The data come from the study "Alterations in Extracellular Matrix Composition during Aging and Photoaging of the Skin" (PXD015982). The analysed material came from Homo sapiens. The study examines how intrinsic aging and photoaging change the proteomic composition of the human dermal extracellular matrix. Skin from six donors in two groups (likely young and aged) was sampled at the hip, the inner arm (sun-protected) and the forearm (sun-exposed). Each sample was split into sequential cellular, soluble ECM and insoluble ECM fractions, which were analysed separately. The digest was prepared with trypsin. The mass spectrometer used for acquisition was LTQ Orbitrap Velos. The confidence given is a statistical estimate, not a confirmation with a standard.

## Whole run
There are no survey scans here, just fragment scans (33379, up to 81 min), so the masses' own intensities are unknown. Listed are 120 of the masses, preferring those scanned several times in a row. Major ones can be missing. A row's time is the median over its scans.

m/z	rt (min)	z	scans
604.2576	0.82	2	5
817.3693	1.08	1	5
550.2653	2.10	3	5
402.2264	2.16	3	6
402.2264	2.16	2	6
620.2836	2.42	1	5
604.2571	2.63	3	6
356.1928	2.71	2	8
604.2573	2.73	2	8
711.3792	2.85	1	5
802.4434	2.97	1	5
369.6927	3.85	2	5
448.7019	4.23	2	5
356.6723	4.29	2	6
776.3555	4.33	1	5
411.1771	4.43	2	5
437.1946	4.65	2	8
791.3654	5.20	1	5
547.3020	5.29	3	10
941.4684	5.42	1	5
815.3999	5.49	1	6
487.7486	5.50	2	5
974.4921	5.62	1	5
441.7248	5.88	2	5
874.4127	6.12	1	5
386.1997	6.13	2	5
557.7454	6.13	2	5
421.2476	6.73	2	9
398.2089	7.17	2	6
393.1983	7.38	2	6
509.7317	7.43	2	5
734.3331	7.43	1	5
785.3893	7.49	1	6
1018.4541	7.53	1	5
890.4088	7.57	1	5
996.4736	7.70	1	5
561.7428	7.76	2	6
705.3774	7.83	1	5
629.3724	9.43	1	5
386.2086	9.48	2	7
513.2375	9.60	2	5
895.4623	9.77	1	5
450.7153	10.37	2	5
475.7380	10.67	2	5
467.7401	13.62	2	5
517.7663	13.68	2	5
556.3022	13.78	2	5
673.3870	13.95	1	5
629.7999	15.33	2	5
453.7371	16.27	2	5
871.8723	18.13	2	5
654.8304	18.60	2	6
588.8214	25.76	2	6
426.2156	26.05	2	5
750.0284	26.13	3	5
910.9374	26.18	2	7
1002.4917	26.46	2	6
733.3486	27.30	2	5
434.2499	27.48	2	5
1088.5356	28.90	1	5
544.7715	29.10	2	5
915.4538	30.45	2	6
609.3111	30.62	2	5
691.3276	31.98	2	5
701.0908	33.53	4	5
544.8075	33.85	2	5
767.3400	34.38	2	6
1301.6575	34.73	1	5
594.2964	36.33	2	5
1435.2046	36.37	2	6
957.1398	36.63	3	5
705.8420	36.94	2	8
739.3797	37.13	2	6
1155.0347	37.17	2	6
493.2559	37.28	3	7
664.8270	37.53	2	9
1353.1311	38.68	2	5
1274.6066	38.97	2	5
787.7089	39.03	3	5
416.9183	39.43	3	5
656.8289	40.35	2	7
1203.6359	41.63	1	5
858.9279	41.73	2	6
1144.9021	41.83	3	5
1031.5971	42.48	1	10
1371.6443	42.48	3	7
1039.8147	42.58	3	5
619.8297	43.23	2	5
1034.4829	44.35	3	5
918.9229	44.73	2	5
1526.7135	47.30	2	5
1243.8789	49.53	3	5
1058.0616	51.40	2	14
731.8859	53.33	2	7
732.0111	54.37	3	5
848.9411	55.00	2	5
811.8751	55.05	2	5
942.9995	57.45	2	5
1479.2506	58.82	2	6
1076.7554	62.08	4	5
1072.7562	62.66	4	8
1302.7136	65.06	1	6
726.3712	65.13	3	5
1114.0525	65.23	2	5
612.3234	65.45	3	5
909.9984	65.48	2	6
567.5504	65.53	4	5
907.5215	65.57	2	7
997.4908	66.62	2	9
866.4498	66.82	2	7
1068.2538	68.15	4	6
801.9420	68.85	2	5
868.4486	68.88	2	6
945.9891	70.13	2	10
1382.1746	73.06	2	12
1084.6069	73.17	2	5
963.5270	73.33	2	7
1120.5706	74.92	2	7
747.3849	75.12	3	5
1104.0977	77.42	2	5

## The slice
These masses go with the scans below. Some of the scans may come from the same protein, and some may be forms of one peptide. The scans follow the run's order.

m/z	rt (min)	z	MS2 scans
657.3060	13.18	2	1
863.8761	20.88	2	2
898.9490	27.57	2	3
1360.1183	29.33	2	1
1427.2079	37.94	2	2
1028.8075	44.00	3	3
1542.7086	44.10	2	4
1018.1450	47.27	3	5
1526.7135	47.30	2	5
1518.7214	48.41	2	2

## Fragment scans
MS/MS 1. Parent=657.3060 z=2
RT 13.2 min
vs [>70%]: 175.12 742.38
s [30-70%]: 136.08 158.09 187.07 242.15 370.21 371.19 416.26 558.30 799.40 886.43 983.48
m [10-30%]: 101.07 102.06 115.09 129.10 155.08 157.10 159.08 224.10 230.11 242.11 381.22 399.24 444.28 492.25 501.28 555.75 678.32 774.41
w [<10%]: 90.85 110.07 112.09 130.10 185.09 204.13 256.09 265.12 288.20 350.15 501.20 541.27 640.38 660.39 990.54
Candidate: GESGPSGP[Oxidation]AGPTGAR
Conf.: fair
Protein: Collagen alpha-1(I) chain (COL1A1, P02452), if the peptide is right
Identified fragments:
102.06,imm(E)
112.09,imm(R-NH3)
155.08,internal-GP
157.10,internal-PS-CO
158.09,y1-NH3
159.08,a2
175.12,y1
185.09,internal-PS
187.07,b2
224.10,internal-SGP-H2O
230.11,internal-TGA
242.11,internal-SGP
256.09,b3-H2O
492.25,y11²⁺
501.28,y5
541.27,y6-NH3
558.30,y6
742.38,y8
799.40,y9
886.43,y10
983.48,y11

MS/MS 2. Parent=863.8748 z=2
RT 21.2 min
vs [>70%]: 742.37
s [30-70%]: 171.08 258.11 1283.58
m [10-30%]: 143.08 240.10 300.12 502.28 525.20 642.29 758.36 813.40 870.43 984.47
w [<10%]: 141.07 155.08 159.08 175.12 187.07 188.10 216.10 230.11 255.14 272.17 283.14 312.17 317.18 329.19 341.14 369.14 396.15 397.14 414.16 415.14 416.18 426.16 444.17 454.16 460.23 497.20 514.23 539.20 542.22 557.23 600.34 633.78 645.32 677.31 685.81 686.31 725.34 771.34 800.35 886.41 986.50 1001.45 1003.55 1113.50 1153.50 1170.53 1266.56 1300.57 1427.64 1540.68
Candidate: GEP[Oxidation]GSP[Oxidation]GENGAPGQMGPR
Conf.: good
Protein: Collagen alpha-1(I) chain (COL1A1, P02452)
Identified fragments:
143.08,internal-P[Oxidation]G-CO
155.08,internal-PG
159.08,a2
171.08,internal-P[Oxidation]G
175.12,y1
187.07,b2
240.10,internal-P[Oxidation]GS-H2O
255.14,y2-NH3
258.11,internal-P[Oxidation]GS
272.17,y2
283.14,internal-PGQ
300.12,b3
312.17,y3-NH3
329.19,y3
414.16,internal-P[Oxidation]GEN
416.18,a5
426.16,b5-H2O
444.17,b5
460.23,y4
539.20,b6-H2O
542.22,internal-P[Oxidation]GENGA
557.23,b6
633.78,y13-NH3²⁺
642.29,y13²⁺
645.32,y6
685.81,y14²⁺
725.34,y7-NH3
742.37,y7
813.40,y8
870.43,y9
984.47,y10
1113.50,y11
1153.50,y12-NH3
1170.53,y12
1266.56,y13-NH3
1283.58,y13
1427.64,y15
1540.68,y16

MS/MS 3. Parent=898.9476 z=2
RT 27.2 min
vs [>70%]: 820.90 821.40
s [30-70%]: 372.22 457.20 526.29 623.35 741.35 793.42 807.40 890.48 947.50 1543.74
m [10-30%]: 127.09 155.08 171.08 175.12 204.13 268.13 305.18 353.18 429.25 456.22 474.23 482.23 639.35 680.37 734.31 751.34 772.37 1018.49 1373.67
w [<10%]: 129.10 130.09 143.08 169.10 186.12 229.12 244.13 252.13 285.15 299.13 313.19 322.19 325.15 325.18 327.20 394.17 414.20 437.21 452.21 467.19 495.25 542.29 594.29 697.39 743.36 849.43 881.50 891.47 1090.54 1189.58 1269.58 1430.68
Candidate: VGPP[Oxidation]GPSGNAGPP[Oxidation]GPPGPAGK
Conf.: good
Other possibilities: VGPP[Oxidation]GPSGNAGPPGPP[Oxidation]GPAGK [speculative]
Protein: Collagen alpha-1(I) chain (COL1A1, P02452)
Identified fragments (first sequence):
127.09,internal-GP-CO
129.10,a2
130.09,y1-NH3
143.08,internal-P[Oxidation]G-CO
155.08,internal-GP
169.10,internal-PA
171.08,internal-P[Oxidation]G
186.12,y2-H2O
204.13,y2
252.13,internal-GPP
268.13,internal-GPP[Oxidation]
299.13,internal-GPSG
325.15,internal-GPP[Oxidation]G
372.22,y4
429.25,y5
452.21,internal-PP[Oxidation]GPS
526.29,y6
623.35,y7
680.37,y8
772.37,y18²⁺
793.42,y9
820.90,y19²⁺
821.40,y19²⁺ iso1
849.43,y20²⁺
890.48,y10
947.50,y11
1189.58,y14
1373.67,y16
1430.68,y17
1543.74,y18

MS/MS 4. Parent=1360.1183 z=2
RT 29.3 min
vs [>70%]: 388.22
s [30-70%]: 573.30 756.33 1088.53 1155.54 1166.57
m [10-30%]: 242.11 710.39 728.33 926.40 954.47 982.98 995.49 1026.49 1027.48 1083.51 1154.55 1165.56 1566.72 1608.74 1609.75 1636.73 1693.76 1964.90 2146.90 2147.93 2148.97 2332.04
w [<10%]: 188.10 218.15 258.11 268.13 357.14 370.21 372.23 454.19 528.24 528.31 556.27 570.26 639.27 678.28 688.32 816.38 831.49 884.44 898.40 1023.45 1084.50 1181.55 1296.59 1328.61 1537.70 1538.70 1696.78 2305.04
Candidate: GAP[Oxidation]GDRGEP[Oxidation]GPP[Oxidation]GPAGFAGPP[Oxidation]GADGQP[Oxidation]GAK
Conf.: speculative
Protein: Collagen alpha-1(I) chain (COL1A1, P02452), if the peptide is right
Identified fragments:
218.15,y2
242.11,b3
268.13,internal-P[Oxidation]GP
357.14,internal-AP[Oxidation]GD
388.22,y4
454.19,internal-PP[Oxidation]GAD
556.27,y6-NH3
570.26,b6
573.30,y6
688.32,y7
728.33,a8
756.33,b8
816.38,y9
898.40,a10
926.40,b10
1023.45,b11
1026.49,y11
1083.51,y12
1154.55,y13
1566.72,y18-NH3
1608.74,a18
1609.75,a18 iso1
1636.73,b18
1693.76,b19
1696.78,y19
2146.90,b24
2332.04,b26

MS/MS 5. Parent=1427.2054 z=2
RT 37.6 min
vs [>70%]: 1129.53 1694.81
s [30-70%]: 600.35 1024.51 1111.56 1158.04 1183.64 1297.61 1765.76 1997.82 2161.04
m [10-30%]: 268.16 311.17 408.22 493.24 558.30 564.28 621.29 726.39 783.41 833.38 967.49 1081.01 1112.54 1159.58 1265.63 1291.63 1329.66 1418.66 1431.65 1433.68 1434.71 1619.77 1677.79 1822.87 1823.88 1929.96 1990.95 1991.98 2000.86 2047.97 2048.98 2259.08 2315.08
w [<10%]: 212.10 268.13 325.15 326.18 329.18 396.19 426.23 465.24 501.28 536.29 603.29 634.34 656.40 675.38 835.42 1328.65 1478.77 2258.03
Candidate: GLTGPIGPP[Oxidation]GPAGAPGDKGESGPSGPAGPTGAR
Conf.: good
Protein: Collagen alpha-1(I) chain (COL1A1, P02452)
Identified fragments:
268.16,internal-GPI
311.17,b4-H2O
325.15,internal-GPP[Oxidation]G
329.18,b4
408.22,b5-H2O
426.23,b5
493.24,internal-PP[Oxidation]GPAG
501.28,y5
558.30,y6
675.38,b8-H2O
726.39,y8
783.41,y9
967.49,y11
1024.51,y12
1081.01,y25²⁺
1111.56,y13
1129.53,y26²⁺
1158.04,y27²⁺
1291.63,y30²⁺
1297.61,y15
1418.66,p-NH3²⁺
1677.79,y19-NH3
1694.81,y19
1822.87,y21
1823.88,y21 iso1
1990.95,y23
2047.97,y24
2048.98,y24 iso1
2161.04,y25
2258.03,y26
2315.08,y27

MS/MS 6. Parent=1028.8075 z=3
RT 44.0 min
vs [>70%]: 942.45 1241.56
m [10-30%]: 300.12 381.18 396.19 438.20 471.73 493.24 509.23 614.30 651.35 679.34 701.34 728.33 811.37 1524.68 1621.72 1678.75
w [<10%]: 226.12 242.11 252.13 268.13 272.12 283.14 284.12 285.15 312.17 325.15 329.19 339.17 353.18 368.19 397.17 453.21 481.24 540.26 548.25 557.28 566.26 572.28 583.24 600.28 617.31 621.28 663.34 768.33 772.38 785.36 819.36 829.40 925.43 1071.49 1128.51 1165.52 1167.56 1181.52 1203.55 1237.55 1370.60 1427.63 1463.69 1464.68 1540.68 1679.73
Candidate: GLP[Oxidation]GPP[Oxidation]GAP[Oxidation]GPQGFQGPPGEP[Oxidation]GEP[Oxidation]GASGPMGPR
Conf.: fair
Protein: Collagen alpha-1(I) chain (COL1A1, P02452), if the peptide is right
Identified fragments:
226.12,internal-PQ
242.11,internal-P[Oxidation]GA
252.13,internal-GPP
268.13,internal-P[Oxidation]GP
283.14,internal-GPQ
284.12,internal-PGE
300.12,internal-GEP[Oxidation]
312.17,y3-NH3
325.15,internal-GPP[Oxidation]G
329.19,y3
339.17,internal-PP[Oxidation]GA
381.18,internal-P[Oxidation]GPP[Oxidation]
396.19,internal-P[Oxidation]GPQ
397.17,internal-PGEP[Oxidation]
438.20,internal-P[Oxidation]GPP[Oxidation]G
453.21,internal-P[Oxidation]GPQG
471.73,y10²⁺
540.26,y5-NH3
557.28,y5
600.28,internal-P[Oxidation]GPQGF
614.30,y6
621.28,y13²⁺
651.35,a8
679.34,b8
701.34,y7
772.38,y8
811.37,y17²⁺
829.40,y9
925.43,y10-NH3
942.45,y10
1071.49,y11
1128.51,y12
1203.55,y25²⁺
1241.56,y13
1370.60,y14
1427.63,y15
1463.69,b16
1524.68,y16
1621.72,y17
1678.75,y18

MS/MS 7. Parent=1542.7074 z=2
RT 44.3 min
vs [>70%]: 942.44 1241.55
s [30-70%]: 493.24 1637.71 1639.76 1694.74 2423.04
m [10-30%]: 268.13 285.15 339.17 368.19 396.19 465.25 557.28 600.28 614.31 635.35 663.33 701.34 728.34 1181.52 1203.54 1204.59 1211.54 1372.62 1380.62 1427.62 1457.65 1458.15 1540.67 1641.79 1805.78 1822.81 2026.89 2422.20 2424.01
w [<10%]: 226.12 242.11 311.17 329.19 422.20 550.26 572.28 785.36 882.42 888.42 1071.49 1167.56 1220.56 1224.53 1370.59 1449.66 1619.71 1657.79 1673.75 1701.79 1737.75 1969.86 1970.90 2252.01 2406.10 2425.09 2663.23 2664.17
Candidate: GLP[Oxidation]GPPGAP[Oxidation]GPQGFQGPP[Oxidation]GEP[Oxidation]GEP[Oxidation]GASGPMGPR
Conf.: tentative
Other possibilities: GLP[Oxidation]GPP[Oxidation]GAPGPQGFQGPP[Oxidation]GEP[Oxidation]GEP[Oxidation]GASGPMGPR [speculative]
Protein: Collagen alpha-1(I) chain (COL1A1, P02452), if the peptide is right
Identified fragments (first sequence):
226.12,internal-PQ
242.11,internal-GAP[Oxidation]
268.13,internal-P[Oxidation]GP
329.19,y3
339.17,internal-PGAP[Oxidation]
396.19,internal-P[Oxidation]GPQ
422.20,internal-P[Oxidation]GPPG
493.24,internal-P[Oxidation]GPPGA
557.28,y5
600.28,internal-P[Oxidation]GPQGF
614.31,y6
635.35,a8
663.33,b8
701.34,y7
942.44,y10
1071.49,y11
1211.54,y25²⁺
1224.53,y13-NH3
1241.55,y13
1370.59,y14
1372.62,y29²⁺
1427.62,y15
1457.65,y31²⁺
1458.15,y31²⁺ iso1
1540.67,y16
1619.71,y17-H2O
1637.71,y17
1657.79,b18
1694.74,y18
1805.78,y19-NH3
1822.81,y19
1969.86,y20
2026.89,y21
2252.01,y23

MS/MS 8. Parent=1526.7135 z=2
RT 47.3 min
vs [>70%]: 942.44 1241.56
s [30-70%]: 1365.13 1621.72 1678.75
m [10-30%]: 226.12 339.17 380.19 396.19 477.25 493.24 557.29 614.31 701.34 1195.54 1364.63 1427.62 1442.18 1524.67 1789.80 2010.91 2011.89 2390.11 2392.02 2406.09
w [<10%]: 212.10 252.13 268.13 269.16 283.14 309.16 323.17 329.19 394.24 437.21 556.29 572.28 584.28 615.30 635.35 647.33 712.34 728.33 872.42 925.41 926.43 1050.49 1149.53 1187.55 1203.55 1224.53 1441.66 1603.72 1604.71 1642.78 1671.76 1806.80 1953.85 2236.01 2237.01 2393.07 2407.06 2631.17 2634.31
Candidate: GLPGPP[Oxidation]GAPGPQGFQGPPGEP[Oxidation]GEP[Oxidation]GASGPMGPR
Conf.: tentative
Other possibilities: GLP[Oxidation]GPPGAPGPQGFQGPPGEP[Oxidation]GEP[Oxidation]GASGPMGPR [speculative]; GLPGPPGAP[Oxidation]GPQGFQGPPGEP[Oxidation]GEP[Oxidation]GASGPMGPR [speculative]
Protein: Collagen alpha-1(I) chain (COL1A1, P02452), if the peptide is right
Identified fragments (first sequence):
226.12,internal-PQ
252.13,internal-PGP
268.13,internal-GPP[Oxidation]
283.14,internal-GPQ
309.16,internal-GPPG
323.17,internal-APGP
329.19,y3
339.17,internal-PP[Oxidation]GA
380.19,internal-PGPQ
396.19,internal-P[Oxidation]GAPG
437.21,internal-PGPQG
493.24,internal-PGPP[Oxidation]GA
557.29,y5
584.28,internal-PGPQGF
614.31,y6
701.34,y7
925.41,y10-NH3
942.44,y10
1195.54,y25²⁺
1224.53,y13-NH3
1241.56,y13
1364.63,y29²⁺
1365.13,y29²⁺ iso1
1427.62,y15
1441.66,y31²⁺
1524.67,y16
1603.72,y17-H2O
1604.71,y17-NH3
1621.72,y17
1678.75,y18
1789.80,y19-NH3
1806.80,y19
1953.85,y20
2010.91,y21
2236.01,y23
2237.01,y23 iso1
2390.11,y25
2631.17,y28

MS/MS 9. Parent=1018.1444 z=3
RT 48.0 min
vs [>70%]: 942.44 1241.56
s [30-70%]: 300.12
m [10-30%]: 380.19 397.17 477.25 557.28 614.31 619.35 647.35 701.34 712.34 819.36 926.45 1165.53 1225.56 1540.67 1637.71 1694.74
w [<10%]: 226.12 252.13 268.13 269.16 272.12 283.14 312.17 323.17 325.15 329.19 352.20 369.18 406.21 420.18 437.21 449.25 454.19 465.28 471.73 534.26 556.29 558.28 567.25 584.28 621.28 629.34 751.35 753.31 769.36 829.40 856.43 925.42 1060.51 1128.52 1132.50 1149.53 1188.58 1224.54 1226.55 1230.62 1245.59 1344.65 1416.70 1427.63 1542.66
Candidate: GLPGPPGAPGPQGFQGPP[Oxidation]GEP[Oxidation]GEP[Oxidation]GASGPMGPR
Conf.: tentative
Protein: Collagen alpha-1(I) chain (COL1A1, P02452), if the peptide is right
Identified fragments:
226.12,internal-PQ
252.13,internal-PGP
268.13,internal-GPP[Oxidation]
283.14,internal-GPQ
300.12,internal-P[Oxidation]GE
312.17,y3-NH3
323.17,internal-PPGA
325.15,internal-GPP[Oxidation]G
329.19,y3
380.19,internal-PGPQ
397.17,internal-PP[Oxidation]GE
406.21,internal-PGPPG
437.21,internal-PGPQG
471.73,y10²⁺
477.25,internal-PGPPGA
557.28,y5
584.28,internal-PGPQGF
614.31,y6
619.35,a8
621.28,y13²⁺
629.34,b8-H2O
647.35,b8
701.34,y7
819.36,y17²⁺
829.40,y9
925.42,y10-NH3
942.44,y10
1128.52,y12
1224.54,y13-NH3
1230.62,b14
1241.56,y13
1427.63,y15
1540.67,y16
1637.71,y17
1694.74,y18

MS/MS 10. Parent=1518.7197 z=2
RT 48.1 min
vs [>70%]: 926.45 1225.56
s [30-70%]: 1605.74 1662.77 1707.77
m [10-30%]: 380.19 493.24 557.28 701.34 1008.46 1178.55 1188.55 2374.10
Candidate: GLP[Oxidation]GPPGAPGPQGFQGPPGEP[Oxidation]GEPGASGPMGPR
Conf.: speculative
Other possibilities: GLPGPP[Oxidation]GAPGPQGFQGPPGEP[Oxidation]GEPGASGPMGPR [speculative]
Protein: Collagen alpha-1(I) chain (COL1A1, P02452), if the peptide is right
Identified fragments (first sequence):
380.19,internal-PGPQ
493.24,internal-P[Oxidation]GPPGA
557.28,y5
701.34,y7
926.45,y10
1178.55,y25-H2O²⁺
1225.56,y13
1605.74,y17
1662.77,y18
2374.10,y25

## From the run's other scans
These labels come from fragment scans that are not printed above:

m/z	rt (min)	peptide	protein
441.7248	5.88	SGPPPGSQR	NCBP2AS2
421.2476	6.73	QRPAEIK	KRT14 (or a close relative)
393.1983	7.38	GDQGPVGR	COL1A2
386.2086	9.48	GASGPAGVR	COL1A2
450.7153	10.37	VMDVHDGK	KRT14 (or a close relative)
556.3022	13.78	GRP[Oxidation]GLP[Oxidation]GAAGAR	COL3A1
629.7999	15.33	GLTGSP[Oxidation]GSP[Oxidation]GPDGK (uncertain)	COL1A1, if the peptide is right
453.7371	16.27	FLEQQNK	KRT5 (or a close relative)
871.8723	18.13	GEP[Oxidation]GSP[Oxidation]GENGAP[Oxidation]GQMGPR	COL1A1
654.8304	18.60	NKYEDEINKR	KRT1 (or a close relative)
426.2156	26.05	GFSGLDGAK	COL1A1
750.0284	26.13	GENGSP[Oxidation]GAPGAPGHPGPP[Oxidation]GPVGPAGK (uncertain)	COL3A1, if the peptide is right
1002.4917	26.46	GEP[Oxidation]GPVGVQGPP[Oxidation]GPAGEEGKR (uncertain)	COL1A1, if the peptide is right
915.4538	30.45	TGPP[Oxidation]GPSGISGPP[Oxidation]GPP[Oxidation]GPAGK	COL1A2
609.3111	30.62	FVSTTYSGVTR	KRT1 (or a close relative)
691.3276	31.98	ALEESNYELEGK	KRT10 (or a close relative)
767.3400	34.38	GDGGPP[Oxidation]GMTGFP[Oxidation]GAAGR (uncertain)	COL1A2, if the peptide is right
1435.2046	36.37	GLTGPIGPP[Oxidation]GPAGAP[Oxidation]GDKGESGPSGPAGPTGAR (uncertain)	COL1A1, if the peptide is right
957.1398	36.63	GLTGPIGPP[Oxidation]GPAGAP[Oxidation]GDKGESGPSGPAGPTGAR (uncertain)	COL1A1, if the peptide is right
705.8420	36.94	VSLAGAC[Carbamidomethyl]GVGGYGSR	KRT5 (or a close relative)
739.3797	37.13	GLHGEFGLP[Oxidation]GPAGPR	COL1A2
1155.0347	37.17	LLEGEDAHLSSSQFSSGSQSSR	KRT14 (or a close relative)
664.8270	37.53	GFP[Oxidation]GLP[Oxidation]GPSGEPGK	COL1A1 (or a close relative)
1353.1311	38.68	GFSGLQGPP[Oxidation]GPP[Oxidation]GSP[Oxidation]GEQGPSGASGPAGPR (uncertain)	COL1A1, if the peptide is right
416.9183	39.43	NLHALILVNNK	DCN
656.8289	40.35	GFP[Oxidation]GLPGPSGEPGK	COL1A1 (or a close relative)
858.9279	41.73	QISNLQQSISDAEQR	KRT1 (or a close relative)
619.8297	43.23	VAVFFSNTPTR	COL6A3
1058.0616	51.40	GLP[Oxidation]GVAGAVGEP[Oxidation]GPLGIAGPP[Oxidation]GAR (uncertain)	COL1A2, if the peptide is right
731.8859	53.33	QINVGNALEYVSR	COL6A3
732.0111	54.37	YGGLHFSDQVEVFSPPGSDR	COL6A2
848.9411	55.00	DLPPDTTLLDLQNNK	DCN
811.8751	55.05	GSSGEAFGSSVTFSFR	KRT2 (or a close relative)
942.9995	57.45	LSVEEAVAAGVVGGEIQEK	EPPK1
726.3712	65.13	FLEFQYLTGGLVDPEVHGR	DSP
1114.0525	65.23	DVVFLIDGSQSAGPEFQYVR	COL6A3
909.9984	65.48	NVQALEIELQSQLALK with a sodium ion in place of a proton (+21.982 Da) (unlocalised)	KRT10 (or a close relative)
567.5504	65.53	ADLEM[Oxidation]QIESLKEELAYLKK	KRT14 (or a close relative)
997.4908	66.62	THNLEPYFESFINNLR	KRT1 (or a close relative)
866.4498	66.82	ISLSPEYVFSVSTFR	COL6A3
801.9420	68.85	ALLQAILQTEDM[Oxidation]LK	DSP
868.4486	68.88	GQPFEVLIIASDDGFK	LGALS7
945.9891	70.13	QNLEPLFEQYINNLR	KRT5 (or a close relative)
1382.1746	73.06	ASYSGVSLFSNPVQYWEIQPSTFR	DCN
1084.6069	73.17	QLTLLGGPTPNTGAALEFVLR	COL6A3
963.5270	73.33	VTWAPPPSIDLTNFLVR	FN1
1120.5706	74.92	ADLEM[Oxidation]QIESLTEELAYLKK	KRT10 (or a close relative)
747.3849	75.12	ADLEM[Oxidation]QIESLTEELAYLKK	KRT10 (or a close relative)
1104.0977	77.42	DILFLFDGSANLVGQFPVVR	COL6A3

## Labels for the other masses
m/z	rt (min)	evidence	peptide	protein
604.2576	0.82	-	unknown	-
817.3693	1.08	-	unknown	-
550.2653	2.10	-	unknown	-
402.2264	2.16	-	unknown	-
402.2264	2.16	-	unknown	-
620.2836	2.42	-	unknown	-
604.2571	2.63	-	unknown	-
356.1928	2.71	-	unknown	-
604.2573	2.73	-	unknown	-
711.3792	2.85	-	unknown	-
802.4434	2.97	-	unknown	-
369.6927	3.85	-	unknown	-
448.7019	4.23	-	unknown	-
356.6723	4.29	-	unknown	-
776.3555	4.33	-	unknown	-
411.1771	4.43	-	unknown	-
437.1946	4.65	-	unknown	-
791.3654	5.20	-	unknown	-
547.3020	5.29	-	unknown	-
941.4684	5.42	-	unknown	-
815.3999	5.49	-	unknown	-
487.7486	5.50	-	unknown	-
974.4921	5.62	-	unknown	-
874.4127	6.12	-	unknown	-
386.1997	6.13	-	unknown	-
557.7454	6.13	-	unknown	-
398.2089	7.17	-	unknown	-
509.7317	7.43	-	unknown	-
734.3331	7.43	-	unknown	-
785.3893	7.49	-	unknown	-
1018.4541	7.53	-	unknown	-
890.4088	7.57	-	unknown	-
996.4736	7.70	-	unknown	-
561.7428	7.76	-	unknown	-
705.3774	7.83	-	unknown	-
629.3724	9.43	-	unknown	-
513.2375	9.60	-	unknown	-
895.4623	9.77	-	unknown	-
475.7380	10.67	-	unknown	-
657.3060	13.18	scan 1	GESGPSGP[Oxidation]AGPTGAR (uncertain)	COL1A1, if the peptide is right
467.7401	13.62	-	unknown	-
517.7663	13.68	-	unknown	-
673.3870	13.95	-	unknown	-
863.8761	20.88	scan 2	GEP[Oxidation]GSP[Oxidation]GENGAPGQMGPR	COL1A1
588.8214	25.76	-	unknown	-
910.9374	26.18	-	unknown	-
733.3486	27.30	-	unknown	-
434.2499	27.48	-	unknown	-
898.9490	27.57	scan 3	VGPP[Oxidation]GPSGNAGPP[Oxidation]GPPGPAGK (site uncertain)	COL1A1
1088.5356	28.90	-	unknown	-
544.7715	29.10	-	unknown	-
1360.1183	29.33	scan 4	GAP[Oxidation]GDRGEP[Oxidation]GPP[Oxidation]GPAGFAGPP[Oxidation]GADGQP[Oxidation]GAK (only a guess)	COL1A1, if the peptide is right
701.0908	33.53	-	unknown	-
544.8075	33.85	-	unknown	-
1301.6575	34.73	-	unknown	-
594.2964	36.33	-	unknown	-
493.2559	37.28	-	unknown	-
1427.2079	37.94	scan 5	GLTGPIGPP[Oxidation]GPAGAPGDKGESGPSGPAGPTGAR	COL1A1
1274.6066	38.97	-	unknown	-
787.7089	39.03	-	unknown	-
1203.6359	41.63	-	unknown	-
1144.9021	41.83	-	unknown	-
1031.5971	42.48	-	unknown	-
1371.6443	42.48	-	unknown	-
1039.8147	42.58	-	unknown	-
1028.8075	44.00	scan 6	GLP[Oxidation]GPP[Oxidation]GAP[Oxidation]GPQGFQGPPGEP[Oxidation]GEP[Oxidation]GASGPMGPR (uncertain)	COL1A1, if the peptide is right
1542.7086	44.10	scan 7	GLP[Oxidation]GPPGAP[Oxidation]GPQGFQGPP[Oxidation]GEP[Oxidation]GEP[Oxidation]GASGPMGPR (uncertain)	COL1A1, if the peptide is right
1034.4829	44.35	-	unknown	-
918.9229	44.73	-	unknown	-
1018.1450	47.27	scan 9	GLPGPPGAPGPQGFQGPP[Oxidation]GEP[Oxidation]GEP[Oxidation]GASGPMGPR (only a guess)	COL1A1, if the peptide is right
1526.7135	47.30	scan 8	GLPGPP[Oxidation]GAPGPQGFQGPPGEP[Oxidation]GEP[Oxidation]GASGPMGPR (uncertain)	COL1A1, if the peptide is right
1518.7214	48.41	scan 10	GLP[Oxidation]GPPGAPGPQGFQGPPGEP[Oxidation]GEPGASGPMGPR (only a guess)	COL1A1, if the peptide is right
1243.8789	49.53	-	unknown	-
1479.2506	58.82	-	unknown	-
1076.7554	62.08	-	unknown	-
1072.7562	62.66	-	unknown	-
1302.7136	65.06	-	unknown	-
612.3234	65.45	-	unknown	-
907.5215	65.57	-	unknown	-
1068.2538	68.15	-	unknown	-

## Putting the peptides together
- Scans 2, 3 and 5: 3 peptides of Collagen alpha-1(I) chain (COL1A1, P02452). These scans cover residues 287-304, 764-796 and 883-903 of its 1464 residues. Scans 1, 4, 6, 7, 8, 9 and 10 may belong here too.